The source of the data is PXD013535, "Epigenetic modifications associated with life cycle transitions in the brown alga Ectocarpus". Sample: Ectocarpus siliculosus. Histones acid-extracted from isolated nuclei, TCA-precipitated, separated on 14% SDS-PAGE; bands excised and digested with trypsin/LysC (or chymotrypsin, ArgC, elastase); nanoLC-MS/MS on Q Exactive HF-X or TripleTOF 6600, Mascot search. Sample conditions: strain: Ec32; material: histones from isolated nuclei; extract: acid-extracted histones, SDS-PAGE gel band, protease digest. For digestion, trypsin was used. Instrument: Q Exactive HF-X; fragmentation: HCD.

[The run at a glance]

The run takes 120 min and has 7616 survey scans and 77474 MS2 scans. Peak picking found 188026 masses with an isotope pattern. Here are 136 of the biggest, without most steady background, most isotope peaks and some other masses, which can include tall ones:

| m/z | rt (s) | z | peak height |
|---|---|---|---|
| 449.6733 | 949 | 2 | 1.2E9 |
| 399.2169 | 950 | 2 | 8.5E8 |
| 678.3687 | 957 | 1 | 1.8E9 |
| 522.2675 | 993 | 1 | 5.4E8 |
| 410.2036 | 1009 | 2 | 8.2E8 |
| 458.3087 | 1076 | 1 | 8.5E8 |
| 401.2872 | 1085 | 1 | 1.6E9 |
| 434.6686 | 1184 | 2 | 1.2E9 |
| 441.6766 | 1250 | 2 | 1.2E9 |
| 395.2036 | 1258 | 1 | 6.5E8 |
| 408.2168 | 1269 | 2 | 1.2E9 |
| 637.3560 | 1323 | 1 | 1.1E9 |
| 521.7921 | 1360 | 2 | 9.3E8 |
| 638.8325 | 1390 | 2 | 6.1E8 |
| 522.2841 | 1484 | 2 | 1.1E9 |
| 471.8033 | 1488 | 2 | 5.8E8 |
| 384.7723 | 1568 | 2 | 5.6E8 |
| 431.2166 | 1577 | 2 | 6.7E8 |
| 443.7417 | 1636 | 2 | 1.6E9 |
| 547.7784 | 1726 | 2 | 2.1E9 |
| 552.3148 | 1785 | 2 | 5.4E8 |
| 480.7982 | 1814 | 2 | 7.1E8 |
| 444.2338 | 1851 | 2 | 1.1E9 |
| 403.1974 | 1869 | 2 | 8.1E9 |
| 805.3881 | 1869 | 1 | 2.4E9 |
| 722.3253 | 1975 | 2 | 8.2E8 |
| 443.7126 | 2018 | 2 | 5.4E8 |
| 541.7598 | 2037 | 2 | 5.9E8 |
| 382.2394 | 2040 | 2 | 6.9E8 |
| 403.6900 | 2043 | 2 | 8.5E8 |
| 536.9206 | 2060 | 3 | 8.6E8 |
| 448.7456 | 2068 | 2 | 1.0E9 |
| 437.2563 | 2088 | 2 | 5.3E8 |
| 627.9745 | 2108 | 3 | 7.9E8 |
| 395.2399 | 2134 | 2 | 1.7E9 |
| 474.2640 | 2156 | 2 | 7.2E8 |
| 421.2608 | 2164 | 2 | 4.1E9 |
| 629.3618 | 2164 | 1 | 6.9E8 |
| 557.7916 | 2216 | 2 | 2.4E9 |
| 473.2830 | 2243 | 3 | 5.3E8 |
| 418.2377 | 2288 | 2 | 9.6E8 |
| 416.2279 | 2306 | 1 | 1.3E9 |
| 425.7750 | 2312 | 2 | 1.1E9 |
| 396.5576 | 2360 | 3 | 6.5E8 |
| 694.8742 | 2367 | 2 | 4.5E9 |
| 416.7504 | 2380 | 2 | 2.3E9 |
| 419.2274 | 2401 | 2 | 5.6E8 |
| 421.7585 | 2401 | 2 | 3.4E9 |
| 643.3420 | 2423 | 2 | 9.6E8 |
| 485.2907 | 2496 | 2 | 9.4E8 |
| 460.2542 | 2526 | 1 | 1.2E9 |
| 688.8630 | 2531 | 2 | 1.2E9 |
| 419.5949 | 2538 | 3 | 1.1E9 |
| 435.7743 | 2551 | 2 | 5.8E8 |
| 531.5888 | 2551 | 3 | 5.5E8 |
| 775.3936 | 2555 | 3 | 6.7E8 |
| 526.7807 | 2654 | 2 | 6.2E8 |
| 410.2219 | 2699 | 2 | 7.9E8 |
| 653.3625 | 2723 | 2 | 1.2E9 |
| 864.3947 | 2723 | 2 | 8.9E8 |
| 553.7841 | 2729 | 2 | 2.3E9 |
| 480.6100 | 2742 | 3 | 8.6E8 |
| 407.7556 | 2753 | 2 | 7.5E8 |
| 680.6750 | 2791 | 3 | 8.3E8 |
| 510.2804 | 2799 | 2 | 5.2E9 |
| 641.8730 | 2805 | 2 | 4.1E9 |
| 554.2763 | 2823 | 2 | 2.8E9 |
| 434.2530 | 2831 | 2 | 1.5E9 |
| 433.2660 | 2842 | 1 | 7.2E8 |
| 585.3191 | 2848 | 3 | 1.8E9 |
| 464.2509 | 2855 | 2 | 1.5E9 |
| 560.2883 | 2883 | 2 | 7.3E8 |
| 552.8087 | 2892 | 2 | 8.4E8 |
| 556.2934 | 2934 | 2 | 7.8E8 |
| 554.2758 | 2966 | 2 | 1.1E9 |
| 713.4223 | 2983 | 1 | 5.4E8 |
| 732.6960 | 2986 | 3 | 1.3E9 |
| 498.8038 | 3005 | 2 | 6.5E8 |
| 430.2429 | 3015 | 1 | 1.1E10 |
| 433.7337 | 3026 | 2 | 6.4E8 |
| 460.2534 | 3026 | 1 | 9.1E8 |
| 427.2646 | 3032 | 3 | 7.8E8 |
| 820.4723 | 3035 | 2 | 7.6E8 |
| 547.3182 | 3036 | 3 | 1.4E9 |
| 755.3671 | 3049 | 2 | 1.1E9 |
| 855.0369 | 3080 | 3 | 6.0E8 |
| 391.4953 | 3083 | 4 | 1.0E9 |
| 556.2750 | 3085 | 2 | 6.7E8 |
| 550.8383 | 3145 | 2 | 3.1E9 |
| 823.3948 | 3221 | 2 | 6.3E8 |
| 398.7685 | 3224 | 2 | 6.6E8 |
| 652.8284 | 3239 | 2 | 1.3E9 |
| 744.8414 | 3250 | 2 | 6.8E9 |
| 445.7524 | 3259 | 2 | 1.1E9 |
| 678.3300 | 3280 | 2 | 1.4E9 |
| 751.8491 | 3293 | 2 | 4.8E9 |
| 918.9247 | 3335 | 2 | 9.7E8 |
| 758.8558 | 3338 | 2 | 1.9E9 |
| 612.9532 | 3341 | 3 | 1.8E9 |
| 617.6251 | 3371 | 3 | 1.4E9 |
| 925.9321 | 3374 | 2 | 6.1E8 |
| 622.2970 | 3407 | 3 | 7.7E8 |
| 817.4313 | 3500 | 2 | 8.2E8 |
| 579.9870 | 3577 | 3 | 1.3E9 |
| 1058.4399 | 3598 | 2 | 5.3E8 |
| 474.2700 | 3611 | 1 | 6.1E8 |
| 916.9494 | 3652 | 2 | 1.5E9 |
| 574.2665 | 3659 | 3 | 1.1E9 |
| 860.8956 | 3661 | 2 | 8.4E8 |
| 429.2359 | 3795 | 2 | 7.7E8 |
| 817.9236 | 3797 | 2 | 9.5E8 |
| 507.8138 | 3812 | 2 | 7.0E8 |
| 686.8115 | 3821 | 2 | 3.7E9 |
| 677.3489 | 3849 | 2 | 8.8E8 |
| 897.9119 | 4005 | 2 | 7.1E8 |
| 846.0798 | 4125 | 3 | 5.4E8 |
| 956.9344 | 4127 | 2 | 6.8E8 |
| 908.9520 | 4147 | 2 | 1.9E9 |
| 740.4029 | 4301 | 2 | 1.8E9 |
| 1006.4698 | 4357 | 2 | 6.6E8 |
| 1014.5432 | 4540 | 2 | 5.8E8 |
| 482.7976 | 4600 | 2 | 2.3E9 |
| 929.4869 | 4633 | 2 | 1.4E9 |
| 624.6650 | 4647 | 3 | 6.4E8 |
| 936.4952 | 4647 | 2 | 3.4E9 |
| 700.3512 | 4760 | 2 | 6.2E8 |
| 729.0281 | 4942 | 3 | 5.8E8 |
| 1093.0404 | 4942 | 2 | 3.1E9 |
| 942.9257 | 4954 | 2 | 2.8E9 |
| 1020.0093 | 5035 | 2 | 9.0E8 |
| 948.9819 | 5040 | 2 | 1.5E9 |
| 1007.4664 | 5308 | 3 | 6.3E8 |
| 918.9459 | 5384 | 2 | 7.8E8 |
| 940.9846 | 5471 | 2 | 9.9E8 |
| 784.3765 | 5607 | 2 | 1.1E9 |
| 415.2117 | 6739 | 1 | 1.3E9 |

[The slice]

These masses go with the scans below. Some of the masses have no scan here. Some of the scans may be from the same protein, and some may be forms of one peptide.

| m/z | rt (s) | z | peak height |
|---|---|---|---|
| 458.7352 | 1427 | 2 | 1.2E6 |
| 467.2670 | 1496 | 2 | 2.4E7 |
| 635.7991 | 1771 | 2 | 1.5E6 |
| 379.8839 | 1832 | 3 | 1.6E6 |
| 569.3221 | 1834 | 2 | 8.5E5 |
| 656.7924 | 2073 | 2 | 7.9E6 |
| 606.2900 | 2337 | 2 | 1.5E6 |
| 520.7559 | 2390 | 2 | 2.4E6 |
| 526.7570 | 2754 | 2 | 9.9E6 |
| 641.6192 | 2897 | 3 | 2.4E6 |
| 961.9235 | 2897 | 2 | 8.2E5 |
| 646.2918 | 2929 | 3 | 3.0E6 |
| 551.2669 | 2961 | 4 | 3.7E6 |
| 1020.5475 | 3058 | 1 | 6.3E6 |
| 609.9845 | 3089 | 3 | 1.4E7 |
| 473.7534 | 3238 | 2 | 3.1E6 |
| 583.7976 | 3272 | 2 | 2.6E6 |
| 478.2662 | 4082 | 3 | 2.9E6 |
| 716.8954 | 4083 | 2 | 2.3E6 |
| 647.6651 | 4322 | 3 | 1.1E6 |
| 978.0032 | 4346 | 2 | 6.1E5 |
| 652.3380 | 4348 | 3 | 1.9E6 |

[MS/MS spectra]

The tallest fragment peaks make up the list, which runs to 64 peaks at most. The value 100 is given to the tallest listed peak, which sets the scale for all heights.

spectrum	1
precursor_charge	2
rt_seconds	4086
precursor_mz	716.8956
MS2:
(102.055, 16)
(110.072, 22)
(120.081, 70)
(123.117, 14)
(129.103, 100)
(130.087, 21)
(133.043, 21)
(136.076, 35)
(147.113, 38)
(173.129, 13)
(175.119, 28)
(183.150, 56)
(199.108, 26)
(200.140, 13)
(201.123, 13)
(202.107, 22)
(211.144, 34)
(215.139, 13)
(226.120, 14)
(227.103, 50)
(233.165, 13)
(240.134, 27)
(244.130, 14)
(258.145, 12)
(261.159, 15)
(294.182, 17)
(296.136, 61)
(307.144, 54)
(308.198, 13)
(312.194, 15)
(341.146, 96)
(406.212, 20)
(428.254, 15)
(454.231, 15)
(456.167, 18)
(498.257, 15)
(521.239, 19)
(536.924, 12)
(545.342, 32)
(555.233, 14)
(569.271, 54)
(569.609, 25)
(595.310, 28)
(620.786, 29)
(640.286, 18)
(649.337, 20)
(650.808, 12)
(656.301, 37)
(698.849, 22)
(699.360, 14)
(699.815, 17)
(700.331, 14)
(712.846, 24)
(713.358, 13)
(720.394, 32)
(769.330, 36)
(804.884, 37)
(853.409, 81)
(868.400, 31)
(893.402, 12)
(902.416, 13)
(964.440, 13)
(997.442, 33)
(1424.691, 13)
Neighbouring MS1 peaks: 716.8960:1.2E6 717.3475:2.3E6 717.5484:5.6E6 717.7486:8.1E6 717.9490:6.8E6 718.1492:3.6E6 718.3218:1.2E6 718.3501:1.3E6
ID: KELGWVPEISFK (good, 90%)
From: GDP-mannose 4,6-dehydratase (Esi_0009_0070, D8LTN7)
Labelled peaks: 147.113: y1; 294.182: y2; 720.394: y6; 258.145: b2; 428.254: b4; 129.103: y1-H2O; 130.087: y1-NH3; 240.134: b2-H2O; 102.055: E immonium; 120.081: F immonium

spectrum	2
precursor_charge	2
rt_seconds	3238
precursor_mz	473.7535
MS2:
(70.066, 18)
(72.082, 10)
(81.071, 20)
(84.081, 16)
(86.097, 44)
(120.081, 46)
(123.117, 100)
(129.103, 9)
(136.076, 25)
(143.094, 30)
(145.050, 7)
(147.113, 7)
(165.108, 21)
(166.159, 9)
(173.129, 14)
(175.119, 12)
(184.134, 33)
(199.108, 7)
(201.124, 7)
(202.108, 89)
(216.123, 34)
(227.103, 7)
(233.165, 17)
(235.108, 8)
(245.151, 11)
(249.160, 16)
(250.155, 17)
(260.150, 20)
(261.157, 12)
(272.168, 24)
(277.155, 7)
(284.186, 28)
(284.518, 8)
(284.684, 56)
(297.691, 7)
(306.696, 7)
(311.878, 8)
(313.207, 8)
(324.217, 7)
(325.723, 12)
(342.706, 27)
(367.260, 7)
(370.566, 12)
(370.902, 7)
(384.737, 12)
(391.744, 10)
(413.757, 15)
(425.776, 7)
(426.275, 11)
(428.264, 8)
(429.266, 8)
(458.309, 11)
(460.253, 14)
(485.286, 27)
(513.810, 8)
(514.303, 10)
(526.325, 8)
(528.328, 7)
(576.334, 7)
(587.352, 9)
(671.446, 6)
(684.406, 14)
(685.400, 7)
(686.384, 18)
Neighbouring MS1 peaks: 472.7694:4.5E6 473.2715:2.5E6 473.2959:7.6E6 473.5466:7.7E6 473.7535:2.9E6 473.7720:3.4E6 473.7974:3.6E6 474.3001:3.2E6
ID: FDPEVLAR (fair, 70%)
From: Trafficking protein particle complex subunit (Esi_0209_0016, D7FQV7), if the peptide is right
Labelled peaks: 175.119: y1; 458.309: y4; 587.352: y5; 684.406: y6; 342.706: y6++; 235.108: a2; 70.066: P immonium; 72.082: V immonium; 86.097: L/I immonium; 120.081: F immonium

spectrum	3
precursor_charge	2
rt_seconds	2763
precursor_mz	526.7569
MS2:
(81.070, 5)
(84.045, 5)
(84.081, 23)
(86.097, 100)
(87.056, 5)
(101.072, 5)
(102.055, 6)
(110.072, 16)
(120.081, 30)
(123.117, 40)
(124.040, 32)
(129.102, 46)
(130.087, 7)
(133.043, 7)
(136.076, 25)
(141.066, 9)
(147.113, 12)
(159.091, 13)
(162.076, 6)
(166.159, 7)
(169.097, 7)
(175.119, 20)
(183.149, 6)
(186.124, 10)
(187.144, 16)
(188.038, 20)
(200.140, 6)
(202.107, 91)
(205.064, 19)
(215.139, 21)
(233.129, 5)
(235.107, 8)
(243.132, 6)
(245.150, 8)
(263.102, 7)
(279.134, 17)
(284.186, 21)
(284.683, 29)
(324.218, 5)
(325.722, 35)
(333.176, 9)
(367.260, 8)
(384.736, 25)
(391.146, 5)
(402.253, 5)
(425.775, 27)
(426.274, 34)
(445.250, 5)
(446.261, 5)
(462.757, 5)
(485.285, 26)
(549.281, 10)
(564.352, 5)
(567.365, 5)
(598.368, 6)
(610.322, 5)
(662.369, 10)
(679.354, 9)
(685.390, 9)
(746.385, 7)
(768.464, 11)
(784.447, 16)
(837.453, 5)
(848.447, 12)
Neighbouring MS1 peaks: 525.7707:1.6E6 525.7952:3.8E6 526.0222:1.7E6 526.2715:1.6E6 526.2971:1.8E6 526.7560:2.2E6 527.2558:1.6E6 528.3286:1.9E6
ID: GM(ox)WLM(ox)VQR (tentative, 60%)
From: GDP-mannose 4,6-dehydratase (Esi_0009_0070, D8LTN7), if the peptide is right
Labelled peaks: 175.119: y1; 402.253: y3; 549.281: y4; 662.369: y5; 848.447: y6; 205.064: b2; 391.146: b3; 485.285: y4-CH4SO; 598.368: y5-CH4SO; 784.447: y6-CH4SO; 141.066: b2-CH4SO; 84.045: Q-NH3 immonium; 86.097: L/I immonium; 101.072: Q immonium; 159.091: W immonium

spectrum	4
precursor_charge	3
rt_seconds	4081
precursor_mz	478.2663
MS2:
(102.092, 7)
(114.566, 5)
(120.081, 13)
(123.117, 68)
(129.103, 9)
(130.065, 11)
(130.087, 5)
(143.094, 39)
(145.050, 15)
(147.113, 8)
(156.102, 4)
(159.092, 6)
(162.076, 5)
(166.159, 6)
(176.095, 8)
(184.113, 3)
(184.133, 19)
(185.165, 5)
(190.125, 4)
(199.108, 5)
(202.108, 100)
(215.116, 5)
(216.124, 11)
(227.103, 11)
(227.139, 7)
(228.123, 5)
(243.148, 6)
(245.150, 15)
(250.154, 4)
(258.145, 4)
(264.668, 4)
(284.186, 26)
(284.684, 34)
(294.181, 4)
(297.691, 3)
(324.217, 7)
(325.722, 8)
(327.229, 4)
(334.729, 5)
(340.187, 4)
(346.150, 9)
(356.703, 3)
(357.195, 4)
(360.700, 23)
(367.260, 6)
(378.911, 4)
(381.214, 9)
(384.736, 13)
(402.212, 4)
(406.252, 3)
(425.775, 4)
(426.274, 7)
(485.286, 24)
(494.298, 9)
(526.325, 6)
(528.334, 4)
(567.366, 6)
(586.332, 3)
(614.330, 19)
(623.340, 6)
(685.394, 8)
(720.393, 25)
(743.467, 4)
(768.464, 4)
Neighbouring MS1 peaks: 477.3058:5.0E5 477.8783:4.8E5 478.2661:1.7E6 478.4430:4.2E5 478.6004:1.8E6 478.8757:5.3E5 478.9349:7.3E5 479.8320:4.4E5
The same neutral mass as scan 1, at another charge and at about the same time. Recurring here: scan 1's b2, y1, y2 and y6.
ID: KELGWVPEISFK (firm, 99%)
From: GDP-mannose 4,6-dehydratase (Esi_0009_0070, D8LTN7)
Labelled peaks: 147.113: y1; 294.181: y2; 381.214: y3; 494.298: y4; 623.340: y5; 720.393: y6; 360.700: y6++; 258.145: b2; 614.330: b5; 129.103: y1-H2O; 130.087: y1-NH3; 586.332: a5; 120.081: F immonium; 159.092: W immonium

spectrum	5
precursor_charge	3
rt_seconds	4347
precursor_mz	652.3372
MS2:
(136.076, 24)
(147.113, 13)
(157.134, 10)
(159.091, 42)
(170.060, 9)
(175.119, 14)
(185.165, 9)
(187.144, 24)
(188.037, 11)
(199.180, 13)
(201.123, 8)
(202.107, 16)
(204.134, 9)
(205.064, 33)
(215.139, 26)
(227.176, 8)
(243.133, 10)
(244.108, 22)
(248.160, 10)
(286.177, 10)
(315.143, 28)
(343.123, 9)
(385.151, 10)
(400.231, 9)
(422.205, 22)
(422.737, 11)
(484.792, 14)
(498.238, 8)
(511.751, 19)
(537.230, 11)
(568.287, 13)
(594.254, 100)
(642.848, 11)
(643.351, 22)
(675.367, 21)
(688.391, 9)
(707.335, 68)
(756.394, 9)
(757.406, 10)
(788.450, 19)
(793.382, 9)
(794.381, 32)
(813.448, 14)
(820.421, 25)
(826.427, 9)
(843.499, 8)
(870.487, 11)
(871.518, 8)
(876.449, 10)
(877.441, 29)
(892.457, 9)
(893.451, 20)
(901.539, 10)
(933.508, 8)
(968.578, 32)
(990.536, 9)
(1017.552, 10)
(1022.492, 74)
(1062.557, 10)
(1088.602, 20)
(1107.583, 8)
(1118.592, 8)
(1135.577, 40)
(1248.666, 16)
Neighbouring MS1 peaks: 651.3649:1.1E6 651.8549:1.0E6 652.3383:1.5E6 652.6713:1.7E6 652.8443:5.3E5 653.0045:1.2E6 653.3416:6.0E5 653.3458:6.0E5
ID: YFRPTEVELLLGDC(pam)TK (good, 90%)
From: GDP-mannose 4,6-dehydratase (Esi_0009_0070, D8LTN7)
Labelled peaks: 147.113: y1; 248.160: y2; 422.205: y3; 537.230: y4; 594.254: y5; 707.335: y6; 820.421: y7; 933.508: y8; 1062.557: y9; 794.381: b6; 893.451: b7; 1022.492: b8; 511.751: b8++; 1135.577: b9; 568.287: b9++; 1248.666: b10; 1107.583: a9; 199.180: int. LL-CO; 215.139: int. EL-CO; 227.176: int. LL; 243.133: int. EL; 136.076: Y immonium

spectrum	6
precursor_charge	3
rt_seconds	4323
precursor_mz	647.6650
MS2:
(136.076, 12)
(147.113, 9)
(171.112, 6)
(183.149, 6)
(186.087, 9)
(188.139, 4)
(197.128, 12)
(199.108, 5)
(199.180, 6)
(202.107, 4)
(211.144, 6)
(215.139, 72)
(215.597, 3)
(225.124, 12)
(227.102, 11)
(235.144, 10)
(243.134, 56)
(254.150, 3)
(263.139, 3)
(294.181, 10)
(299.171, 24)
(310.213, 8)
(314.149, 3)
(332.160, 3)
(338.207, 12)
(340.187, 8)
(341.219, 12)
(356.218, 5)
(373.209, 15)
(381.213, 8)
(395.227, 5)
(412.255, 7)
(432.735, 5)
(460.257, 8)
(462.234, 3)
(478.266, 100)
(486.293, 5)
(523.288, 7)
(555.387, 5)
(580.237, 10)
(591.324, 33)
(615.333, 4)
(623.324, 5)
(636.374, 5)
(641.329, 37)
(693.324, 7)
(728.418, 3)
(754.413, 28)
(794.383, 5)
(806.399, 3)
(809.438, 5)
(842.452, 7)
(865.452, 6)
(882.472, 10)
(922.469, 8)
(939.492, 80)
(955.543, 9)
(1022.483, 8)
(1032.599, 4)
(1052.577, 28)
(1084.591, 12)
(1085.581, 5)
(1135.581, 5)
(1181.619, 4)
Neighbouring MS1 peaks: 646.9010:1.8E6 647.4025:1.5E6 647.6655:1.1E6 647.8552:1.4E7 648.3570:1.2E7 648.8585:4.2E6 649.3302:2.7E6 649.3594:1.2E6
Against scan 5, the neutral mass is about 14.02 Da lighter. Shared peaks include that scan's b6, b8, b9 and y1. Shifted by that mass: scan 5's y5 to 580.237, y6 to 693.324, y7 to 806.399.
ID: YFRPTEVELLLGDC(cam)TK (good, 90%)
From: GDP-mannose 4,6-dehydratase (Esi_0009_0070, D8LTN7)
Labelled peaks: 147.113: y1; 580.237: y5; 693.324: y6; 806.399: y7; 460.257: y8++; 794.383: b6; 1022.483: b8; 1135.581: b9; 136.076: Y immonium
Probable second peptide in the scan: ELIGQLYPSFK, charge 2, m/z 647.86; its peaks: 243.134: b2; 294.181: y2; 356.218: b3; 381.213: y3; 478.266: y4; 641.329: y5; 754.413: y6; 882.472: y7; 939.492: y8; 1052.577: y9

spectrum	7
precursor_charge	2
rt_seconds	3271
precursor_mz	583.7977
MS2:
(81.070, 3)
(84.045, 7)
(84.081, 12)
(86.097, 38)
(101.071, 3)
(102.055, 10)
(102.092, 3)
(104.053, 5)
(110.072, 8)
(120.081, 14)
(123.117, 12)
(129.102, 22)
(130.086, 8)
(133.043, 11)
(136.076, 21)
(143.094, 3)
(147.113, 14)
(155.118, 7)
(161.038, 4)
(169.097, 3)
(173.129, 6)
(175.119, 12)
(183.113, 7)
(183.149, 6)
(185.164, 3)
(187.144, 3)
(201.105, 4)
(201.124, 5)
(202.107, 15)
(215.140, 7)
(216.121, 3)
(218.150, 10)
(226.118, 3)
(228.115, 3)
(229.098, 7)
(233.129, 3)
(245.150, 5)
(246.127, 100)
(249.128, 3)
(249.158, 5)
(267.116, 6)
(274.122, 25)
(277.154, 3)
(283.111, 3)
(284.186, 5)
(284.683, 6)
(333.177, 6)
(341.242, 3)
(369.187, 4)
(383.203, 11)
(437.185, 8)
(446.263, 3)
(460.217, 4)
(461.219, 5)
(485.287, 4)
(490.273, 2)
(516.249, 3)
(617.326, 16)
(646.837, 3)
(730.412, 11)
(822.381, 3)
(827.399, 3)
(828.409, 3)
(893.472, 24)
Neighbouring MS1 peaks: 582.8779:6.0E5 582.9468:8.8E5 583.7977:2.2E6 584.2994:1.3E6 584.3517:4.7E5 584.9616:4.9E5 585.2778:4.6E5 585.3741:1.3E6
ID: C(cam)IYLGNLDAK (firm, 99%)
From: GDP-mannose 4,6-dehydratase (Esi_0009_0070, D8LTN7)
Labelled peaks: 147.113: y1; 218.150: y2; 333.177: y3; 446.263: y4; 617.326: y6; 730.412: y7; 893.472: y8; 274.122: b2; 437.185: b3; 129.102: y1-H2O; 130.086: y1-NH3; 201.124: y2-NH3; 133.043: a1; 246.127: a2; 249.158: int. IY-CO; 277.154: int. IY; 84.081: K-NH3 immonium; 86.097: L/I immonium; 136.076: Y immonium

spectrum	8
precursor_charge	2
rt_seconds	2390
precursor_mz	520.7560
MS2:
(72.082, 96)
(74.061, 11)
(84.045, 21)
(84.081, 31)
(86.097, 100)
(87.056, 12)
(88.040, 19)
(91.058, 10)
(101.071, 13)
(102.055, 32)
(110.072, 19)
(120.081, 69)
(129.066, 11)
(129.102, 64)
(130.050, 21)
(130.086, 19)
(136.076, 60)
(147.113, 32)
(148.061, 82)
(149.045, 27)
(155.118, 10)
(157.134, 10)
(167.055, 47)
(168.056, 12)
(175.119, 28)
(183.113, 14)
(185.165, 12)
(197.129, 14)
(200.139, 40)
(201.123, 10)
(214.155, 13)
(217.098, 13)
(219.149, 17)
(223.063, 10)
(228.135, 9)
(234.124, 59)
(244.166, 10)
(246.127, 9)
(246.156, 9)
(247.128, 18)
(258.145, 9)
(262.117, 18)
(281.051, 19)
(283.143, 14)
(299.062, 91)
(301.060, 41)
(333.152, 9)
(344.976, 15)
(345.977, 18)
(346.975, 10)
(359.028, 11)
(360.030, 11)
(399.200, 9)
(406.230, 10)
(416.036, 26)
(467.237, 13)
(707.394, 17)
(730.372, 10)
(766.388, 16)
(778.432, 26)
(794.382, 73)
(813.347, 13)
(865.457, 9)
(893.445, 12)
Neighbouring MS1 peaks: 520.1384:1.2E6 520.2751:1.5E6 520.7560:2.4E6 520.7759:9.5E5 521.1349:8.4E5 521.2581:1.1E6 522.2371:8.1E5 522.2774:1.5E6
Against scan 5, this peptide measures about 914.49 Da lighter. Shared peaks include scan 5's b6 and b7. Moved by the same mass: that scan's y9 to 148.061 (y1 here).
ID: YFRPTEVE (good, 90%)
From: GDP-mannose 4,6-dehydratase (Esi_0009_0070, D8LTN7)
Labelled peaks: 148.061: y1; 247.128: y2; 730.372: y6; 467.237: b3; 794.382: b6; 893.445: b7; 130.050: y1-H2O; 283.143: a2; 766.388: a6; 865.457: a7; 72.082: V immonium; 74.061: T immonium; 84.045: E-H2O immonium; 102.055: E immonium; 120.081: F immonium; 136.076: Y immonium

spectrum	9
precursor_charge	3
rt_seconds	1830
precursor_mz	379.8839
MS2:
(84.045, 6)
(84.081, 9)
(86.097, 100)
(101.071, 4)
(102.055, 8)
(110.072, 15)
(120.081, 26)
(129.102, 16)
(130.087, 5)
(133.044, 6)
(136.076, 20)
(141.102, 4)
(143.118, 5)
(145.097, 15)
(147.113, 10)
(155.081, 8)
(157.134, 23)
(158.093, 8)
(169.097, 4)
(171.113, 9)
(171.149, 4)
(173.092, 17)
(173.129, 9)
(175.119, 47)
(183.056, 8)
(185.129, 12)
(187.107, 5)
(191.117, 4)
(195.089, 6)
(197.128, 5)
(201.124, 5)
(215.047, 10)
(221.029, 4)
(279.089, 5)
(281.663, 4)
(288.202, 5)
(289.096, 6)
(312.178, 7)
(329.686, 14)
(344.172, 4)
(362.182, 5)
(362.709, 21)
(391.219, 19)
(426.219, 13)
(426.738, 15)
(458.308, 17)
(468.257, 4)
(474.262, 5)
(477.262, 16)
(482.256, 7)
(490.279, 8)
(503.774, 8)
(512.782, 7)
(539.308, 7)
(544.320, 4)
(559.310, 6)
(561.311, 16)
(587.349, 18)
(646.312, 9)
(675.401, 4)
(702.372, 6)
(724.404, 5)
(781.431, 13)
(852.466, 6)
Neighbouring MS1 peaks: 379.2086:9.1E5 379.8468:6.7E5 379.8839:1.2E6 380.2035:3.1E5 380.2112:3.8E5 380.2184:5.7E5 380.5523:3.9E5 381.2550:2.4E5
ID: LATAGHEGILR (firm, 99%)
From: Serine-threonine kinase receptor-associated protein (Esi_0076_0107, D8LST9)
Labelled peaks: 175.119: y1; 288.202: y2; 458.308: y4; 587.349: y5; 724.404: y6; 362.709: y6++; 781.431: y7; 391.219: y7++; 852.466: y8; 426.738: y8++; 477.262: y9++; 512.782: y10++; 185.129: b2; 158.093: y1-NH3; 468.257: y9-H2O++; 503.774: y10-H2O++; 157.134: a2; 143.118: int. GI-CO; 145.097: int. AT-CO; 155.081: int. AT-H2O; 171.113: int. GI; 173.092: int. AT; 195.089: int. GH; 84.045: E-H2O immonium; 86.097: L/I immonium; 102.055: E immonium; 110.072: H immonium

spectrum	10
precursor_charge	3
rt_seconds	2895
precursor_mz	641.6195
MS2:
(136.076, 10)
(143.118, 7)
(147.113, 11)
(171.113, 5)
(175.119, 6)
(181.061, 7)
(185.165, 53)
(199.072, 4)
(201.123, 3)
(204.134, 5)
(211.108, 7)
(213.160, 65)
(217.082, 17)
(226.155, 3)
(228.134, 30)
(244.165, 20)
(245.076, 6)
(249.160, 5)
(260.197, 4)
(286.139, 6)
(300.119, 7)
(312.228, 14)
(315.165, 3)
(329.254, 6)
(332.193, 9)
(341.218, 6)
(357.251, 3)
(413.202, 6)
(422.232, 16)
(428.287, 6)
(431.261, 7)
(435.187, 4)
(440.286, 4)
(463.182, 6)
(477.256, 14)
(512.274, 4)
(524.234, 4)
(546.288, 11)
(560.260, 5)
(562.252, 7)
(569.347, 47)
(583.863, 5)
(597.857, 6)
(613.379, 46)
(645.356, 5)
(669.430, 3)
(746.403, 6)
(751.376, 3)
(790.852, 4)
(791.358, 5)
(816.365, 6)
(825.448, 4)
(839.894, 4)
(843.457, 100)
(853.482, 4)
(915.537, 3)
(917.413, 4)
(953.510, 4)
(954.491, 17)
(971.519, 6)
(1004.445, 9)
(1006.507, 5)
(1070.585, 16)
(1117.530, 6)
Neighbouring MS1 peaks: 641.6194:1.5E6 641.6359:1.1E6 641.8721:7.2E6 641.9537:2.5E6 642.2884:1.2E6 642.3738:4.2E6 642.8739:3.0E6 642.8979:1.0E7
ID: DEPSDYVLSTGEC(cam)HSVK (good, 90%)
From: GDP-mannose 4,6-dehydratase (Esi_0009_0070, D8LTN7)
Labelled peaks: 147.113: y1; 816.365: y7; 917.413: y8; 1004.445: y9; 1117.530: y10; 791.358: y14++; 839.894: y15++; 560.260: y15+++; 245.076: b2; 217.082: a2; 136.076: Y immonium
Probable second peptide in the scan: VIVQPTVDVQGK, charge 2, m/z 641.87; its peaks: 204.134: y2; 213.160: b2; 312.228: b3; 332.193: y3; 431.261: y4; 440.286: b4; 546.288: y5; 645.356: y6; 746.403: y7; 843.457: y8; 971.519: y9; 1070.585: y10

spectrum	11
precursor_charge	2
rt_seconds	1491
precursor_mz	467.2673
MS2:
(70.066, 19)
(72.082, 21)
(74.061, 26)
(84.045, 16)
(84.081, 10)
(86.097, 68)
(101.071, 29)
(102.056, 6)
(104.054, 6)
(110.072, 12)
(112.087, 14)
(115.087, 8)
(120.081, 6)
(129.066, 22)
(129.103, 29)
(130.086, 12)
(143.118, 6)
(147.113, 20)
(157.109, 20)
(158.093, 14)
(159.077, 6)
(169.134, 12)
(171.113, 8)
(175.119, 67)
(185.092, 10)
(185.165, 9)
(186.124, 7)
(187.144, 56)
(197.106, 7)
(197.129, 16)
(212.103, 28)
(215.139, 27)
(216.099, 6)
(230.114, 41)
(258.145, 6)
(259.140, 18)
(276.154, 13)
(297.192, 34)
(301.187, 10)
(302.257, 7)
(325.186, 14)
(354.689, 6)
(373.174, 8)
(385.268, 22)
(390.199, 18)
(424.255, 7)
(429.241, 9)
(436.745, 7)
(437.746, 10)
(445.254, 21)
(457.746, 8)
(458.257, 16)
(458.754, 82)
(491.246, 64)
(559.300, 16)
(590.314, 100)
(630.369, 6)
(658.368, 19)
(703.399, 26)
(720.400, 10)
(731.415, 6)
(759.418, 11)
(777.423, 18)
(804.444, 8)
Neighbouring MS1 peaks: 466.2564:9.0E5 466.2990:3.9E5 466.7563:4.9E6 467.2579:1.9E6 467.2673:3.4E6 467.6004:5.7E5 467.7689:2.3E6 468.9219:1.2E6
ID: RGPTFVTR (firm, 98%)
From: GDP-mannose 4,6-dehydratase (Esi_0009_0070, D8LTN7)
Labelled peaks: 175.119: y1; 720.400: y6; 777.423: y7; 559.300: b5; 658.368: b6; 759.418: b7; 157.109: y1-H2O; 158.093: y1-NH3; 259.140: y2-NH3; 197.106: b2-NH3; 630.369: a6; 458.754: p-NH3++; 70.066: P immonium; 72.082: V immonium; 74.061: T immonium; 112.087: R-NH3 immonium; 120.081: F immonium

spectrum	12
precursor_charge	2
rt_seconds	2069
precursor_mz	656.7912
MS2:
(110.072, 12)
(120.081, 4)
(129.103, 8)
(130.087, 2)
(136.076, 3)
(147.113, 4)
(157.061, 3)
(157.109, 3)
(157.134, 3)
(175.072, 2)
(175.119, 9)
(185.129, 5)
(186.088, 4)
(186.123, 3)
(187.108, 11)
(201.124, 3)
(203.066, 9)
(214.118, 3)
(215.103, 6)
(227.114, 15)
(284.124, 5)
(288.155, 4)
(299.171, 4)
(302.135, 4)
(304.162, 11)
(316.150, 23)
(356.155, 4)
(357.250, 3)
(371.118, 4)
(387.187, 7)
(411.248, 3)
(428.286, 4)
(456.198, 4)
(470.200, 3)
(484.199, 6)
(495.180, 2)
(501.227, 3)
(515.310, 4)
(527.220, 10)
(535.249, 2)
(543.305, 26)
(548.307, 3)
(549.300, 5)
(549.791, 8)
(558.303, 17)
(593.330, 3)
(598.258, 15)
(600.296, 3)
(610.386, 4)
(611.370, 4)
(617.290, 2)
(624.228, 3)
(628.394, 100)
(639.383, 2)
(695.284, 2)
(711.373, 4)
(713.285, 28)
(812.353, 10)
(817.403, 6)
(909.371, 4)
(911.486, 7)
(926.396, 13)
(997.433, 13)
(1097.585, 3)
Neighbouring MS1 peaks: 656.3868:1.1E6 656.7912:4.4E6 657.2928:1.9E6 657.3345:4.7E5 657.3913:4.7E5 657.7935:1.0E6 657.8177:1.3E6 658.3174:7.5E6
ID: SDIANVDAGNEHA (firm, 99%)
From: GDP-mannose 4,6-dehydratase (Esi_0009_0070, D8LTN7)
Labelled peaks: 227.114: y2; 356.155: y3; 470.200: y4; 527.220: y5; 598.258: y6; 713.285: y7; 812.353: y8; 926.396: y9; 997.433: y10; 203.066: b2; 316.150: b3; 387.187: b4; 501.227: b5; 600.296: b6; 909.371: y9-NH3; 484.199: b5-NH3; 175.072: a2; 288.155: a3; 299.171: int. IAN; 110.072: H immonium

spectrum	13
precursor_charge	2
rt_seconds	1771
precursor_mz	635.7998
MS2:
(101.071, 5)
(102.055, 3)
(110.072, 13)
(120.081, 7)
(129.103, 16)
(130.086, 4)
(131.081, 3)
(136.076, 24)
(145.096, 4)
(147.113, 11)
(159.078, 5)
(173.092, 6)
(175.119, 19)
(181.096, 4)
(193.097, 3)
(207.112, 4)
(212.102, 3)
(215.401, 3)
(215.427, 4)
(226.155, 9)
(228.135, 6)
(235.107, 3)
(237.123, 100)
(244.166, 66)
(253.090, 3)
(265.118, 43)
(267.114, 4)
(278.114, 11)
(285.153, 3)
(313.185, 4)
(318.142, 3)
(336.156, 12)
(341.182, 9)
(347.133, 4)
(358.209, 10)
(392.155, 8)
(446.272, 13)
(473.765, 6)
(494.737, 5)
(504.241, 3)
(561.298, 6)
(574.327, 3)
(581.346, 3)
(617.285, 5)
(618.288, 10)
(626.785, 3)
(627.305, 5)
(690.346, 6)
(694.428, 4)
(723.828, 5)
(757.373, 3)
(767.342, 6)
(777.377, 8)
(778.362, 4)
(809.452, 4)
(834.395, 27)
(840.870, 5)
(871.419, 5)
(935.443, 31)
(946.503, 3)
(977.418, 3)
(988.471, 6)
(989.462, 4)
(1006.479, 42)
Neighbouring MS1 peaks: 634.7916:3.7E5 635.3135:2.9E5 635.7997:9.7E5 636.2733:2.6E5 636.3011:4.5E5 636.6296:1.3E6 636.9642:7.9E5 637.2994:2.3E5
ID: TYATGSEDGTIR (firm, 99%)
From: Serine-threonine kinase receptor-associated protein (Esi_0076_0107, D8LST9)
Labelled peaks: 175.119: y1; 446.272: y4; 561.298: y5; 690.346: y6; 777.377: y7; 834.395: y8; 935.443: y9; 1006.479: y10; 265.118: b2; 336.156: b3; 988.471: y10-H2O; 989.462: y10-NH3; 494.737: y10-H2O++; 318.142: b3-H2O; 237.123: a2; 131.081: int. TG-CO; 145.096: int. AT-CO; 159.078: int. TG; 173.092: int. AT; 207.112: int. YA-CO; 235.107: int. YA; 102.055: E immonium; 136.076: Y immonium

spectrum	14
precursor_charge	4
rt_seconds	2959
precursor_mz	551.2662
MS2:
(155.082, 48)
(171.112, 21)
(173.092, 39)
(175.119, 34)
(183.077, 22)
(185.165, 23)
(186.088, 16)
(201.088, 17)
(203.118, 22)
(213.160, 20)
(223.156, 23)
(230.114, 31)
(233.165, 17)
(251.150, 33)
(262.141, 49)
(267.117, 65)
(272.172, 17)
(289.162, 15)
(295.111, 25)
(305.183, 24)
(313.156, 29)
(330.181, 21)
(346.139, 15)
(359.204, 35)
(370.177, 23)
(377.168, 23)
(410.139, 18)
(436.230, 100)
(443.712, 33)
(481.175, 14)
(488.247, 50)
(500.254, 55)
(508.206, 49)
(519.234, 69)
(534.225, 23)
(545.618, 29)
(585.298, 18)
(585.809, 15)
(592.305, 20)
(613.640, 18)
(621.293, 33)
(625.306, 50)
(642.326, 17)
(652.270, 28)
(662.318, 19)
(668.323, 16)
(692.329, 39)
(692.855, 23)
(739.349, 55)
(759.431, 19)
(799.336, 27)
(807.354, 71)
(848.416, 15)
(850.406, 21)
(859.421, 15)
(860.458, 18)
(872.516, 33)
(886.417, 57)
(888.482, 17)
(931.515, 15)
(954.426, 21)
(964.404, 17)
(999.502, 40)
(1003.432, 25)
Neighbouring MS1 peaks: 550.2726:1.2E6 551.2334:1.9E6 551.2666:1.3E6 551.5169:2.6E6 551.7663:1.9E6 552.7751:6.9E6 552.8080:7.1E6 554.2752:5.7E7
ID: EAYGM(ox)HLTNGILFNHESPR (firm, 99%)
From: GDP-mannose 4,6-dehydratase (Esi_0009_0070, D8LTN7)
Labelled peaks: 175.119: y1; 272.172: y2; 359.204: y3; 488.247: y4; 625.306: y5; 313.156: y5++; 739.349: y6; 370.177: y6++; 886.417: y7; 443.712: y7++; 999.502: y8; 500.254: y8++; 642.326: y11++; 692.855: y12++; 545.618: y14+++; 613.640: y16+++; 201.088: b2; 183.077: b2-H2O; 346.139: b3-H2O; 173.092: a2
Probable second peptide in the scan: M(ox)FDAIMDDK, charge 2, m/z 551.23; its peaks: 262.141: y2; 295.111: b2; 377.168: y3; 410.139: b3; 481.175: b4; 508.206: y4; 621.293: y5; 692.329: y6; 807.354: y7; 954.426: y8

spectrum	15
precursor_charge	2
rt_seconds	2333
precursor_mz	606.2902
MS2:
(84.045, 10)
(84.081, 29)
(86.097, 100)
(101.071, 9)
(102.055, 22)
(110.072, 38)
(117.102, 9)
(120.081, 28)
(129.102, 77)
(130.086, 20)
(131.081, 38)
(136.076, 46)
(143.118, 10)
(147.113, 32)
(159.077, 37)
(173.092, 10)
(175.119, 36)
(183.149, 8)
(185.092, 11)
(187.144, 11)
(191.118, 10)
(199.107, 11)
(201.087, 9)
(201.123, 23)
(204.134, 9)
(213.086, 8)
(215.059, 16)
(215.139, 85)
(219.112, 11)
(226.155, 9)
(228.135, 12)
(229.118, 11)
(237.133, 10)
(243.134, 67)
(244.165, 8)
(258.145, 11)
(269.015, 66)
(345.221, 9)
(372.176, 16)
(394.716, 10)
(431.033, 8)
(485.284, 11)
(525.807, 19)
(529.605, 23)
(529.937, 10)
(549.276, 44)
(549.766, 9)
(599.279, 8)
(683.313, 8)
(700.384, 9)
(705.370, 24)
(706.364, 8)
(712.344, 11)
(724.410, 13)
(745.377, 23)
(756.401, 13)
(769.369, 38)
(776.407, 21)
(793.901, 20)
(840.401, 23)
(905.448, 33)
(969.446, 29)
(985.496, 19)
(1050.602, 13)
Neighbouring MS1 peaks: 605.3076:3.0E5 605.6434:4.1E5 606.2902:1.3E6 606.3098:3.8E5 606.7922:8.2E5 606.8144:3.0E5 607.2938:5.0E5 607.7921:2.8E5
ID: LEEAGYGM(ox)GLR (firm, 99%)
From: Trafficking protein particle complex subunit (Esi_0209_0016, D7FQV7)
Labelled peaks: 175.119: y1; 345.221: y3; 549.276: y5; 712.344: y6; 769.369: y7; 840.401: y8; 969.446: y9; 243.134: b2; 372.176: b3; 485.284: y5-CH4SO; 705.370: y7-CH4SO; 776.407: y8-CH4SO; 905.448: y9-CH4SO; 215.139: a2; 84.045: E-H2O immonium; 86.097: L/I immonium; 102.055: E immonium; 136.076: Y immonium

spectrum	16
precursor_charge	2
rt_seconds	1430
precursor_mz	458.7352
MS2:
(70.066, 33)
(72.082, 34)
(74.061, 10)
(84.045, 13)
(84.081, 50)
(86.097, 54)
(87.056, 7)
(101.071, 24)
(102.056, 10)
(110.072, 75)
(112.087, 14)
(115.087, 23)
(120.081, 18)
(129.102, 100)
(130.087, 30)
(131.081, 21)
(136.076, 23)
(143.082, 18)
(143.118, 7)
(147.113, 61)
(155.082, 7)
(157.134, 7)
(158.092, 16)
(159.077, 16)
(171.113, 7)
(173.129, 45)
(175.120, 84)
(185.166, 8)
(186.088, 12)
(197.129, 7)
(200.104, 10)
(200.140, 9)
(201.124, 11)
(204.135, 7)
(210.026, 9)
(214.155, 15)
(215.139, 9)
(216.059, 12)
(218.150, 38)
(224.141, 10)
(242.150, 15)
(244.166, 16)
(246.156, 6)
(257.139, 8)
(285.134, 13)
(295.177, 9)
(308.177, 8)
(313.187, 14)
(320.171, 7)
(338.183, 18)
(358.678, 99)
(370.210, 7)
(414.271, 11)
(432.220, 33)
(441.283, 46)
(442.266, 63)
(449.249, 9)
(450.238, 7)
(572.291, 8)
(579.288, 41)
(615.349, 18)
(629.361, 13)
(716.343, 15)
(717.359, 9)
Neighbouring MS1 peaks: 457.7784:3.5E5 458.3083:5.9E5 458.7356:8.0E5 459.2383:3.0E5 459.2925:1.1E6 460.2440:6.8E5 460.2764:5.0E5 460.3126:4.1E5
ID: TVHFAADR (tentative, 55%)
From: Serine-threonine kinase receptor-associated protein (Esi_0076_0107, D8LST9), if the peptide is right
Labelled peaks: 175.120: y1; 432.220: y4; 579.288: y5; 716.343: y6; 358.678: y6++; 201.124: b2; 338.183: b3; 158.092: y1-NH3; 320.171: b3-H2O; 74.061: a1; 173.129: a2; 72.082: V immonium; 110.072: H immonium; 112.087: R-NH3 immonium; 120.081: F immonium

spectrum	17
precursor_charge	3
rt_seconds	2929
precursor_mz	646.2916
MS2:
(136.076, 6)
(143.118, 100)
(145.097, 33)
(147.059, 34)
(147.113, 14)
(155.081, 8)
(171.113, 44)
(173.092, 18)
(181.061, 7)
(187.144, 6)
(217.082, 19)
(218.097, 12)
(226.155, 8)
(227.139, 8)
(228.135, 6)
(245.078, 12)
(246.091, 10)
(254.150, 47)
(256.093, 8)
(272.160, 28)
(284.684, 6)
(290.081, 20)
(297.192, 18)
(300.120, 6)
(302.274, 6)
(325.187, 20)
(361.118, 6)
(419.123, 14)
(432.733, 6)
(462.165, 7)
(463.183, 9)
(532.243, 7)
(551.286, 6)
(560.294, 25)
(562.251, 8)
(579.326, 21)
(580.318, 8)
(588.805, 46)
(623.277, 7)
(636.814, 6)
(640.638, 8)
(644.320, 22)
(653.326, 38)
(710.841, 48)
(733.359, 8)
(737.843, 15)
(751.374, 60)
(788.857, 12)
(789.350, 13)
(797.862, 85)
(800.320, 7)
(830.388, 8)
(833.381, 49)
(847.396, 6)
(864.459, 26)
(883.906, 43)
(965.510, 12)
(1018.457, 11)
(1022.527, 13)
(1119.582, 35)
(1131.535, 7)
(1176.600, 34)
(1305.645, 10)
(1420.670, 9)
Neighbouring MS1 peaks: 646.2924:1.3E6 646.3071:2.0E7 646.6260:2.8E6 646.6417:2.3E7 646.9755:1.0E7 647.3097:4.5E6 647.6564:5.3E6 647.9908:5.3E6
ID: DEPSDYVLSTGEC(pam)HSVK (speculative, 35%)
From: GDP-mannose 4,6-dehydratase (Esi_0009_0070, D8LTN7), if the peptide is right
Labelled peaks: 147.113: y1; 644.320: y5; 830.388: y7; 1018.457: y9; 1131.535: y10; 245.078: b2; 217.082: a2; 136.076: Y immonium

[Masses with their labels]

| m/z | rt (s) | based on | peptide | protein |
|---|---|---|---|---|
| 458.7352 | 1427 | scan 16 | TVHFAADR (uncertain) | Serine-threonine kinase receptor-associated protein (D8LST9), if the peptide is right |
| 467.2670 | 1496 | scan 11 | RGPTFVTR | GDP-mannose 4,6-dehydratase (D8LTN7) |
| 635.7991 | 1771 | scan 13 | TYATGSEDGTIR | Serine-threonine kinase receptor-associated protein (D8LST9) |
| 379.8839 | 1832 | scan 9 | LATAGHEGILR | Serine-threonine kinase receptor-associated protein (D8LST9) |
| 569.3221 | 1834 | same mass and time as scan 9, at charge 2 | LATAGHEGILR | Serine-threonine kinase receptor-associated protein (D8LST9) |
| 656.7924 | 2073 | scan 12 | SDIANVDAGNEHA | GDP-mannose 4,6-dehydratase (D8LTN7) |
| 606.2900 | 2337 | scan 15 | LEEAGYGM(ox)GLR | Trafficking protein particle complex subunit (D7FQV7) |
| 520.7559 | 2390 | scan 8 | YFRPTEVE | GDP-mannose 4,6-dehydratase (D8LTN7) |
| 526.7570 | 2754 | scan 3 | GM(ox)WLM(ox)VQR (uncertain) | GDP-mannose 4,6-dehydratase (D8LTN7), if the peptide is right |
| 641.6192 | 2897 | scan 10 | DEPSDYVLSTGEC(cam)HSVK | GDP-mannose 4,6-dehydratase (D8LTN7) |
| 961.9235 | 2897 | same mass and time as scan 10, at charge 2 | DEPSDYVLSTGEC(cam)HSVK | GDP-mannose 4,6-dehydratase (D8LTN7) |
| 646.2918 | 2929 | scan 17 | DEPSDYVLSTGEC(pam)HSVK (only a guess) | GDP-mannose 4,6-dehydratase (D8LTN7), if the peptide is right |
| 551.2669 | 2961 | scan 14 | EAYGM(ox)HLTNGILFNHESPR | GDP-mannose 4,6-dehydratase (D8LTN7) |
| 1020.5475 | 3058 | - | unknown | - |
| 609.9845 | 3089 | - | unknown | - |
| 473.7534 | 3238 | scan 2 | FDPEVLAR (uncertain) | Trafficking protein particle complex subunit (D7FQV7), if the peptide is right |
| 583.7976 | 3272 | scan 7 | C(cam)IYLGNLDAK | GDP-mannose 4,6-dehydratase (D8LTN7) |
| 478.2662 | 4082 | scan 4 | KELGWVPEISFK | GDP-mannose 4,6-dehydratase (D8LTN7) |
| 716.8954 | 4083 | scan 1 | KELGWVPEISFK | GDP-mannose 4,6-dehydratase (D8LTN7) |
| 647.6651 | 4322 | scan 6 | YFRPTEVELLLGDC(cam)TK | GDP-mannose 4,6-dehydratase (D8LTN7) |
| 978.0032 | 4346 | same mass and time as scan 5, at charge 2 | YFRPTEVELLLGDC(pam)TK | GDP-mannose 4,6-dehydratase (D8LTN7) |
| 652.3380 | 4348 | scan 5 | YFRPTEVELLLGDC(pam)TK | GDP-mannose 4,6-dehydratase (D8LTN7) |

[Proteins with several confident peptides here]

- Scans 1, 4, 5, 6, 7, 8, 10, 11, 12 and 14: 8 peptides of GDP-mannose 4,6-dehydratase (Esi_0009_0070, D8LTN7). These scans cover residues 172-198, 214-223, 243-259, 301-316, 319-330 and 339-351 of its 351 residues. Scans 3 and 17 may belong here too.
- Scans 9 and 13: 2 peptides of Serine-threonine kinase receptor-associated protein (Esi_0076_0107, D8LST9). These scans cover residues 120-130 and 272-283 of its 309 residues. Scan 16 may belong here too.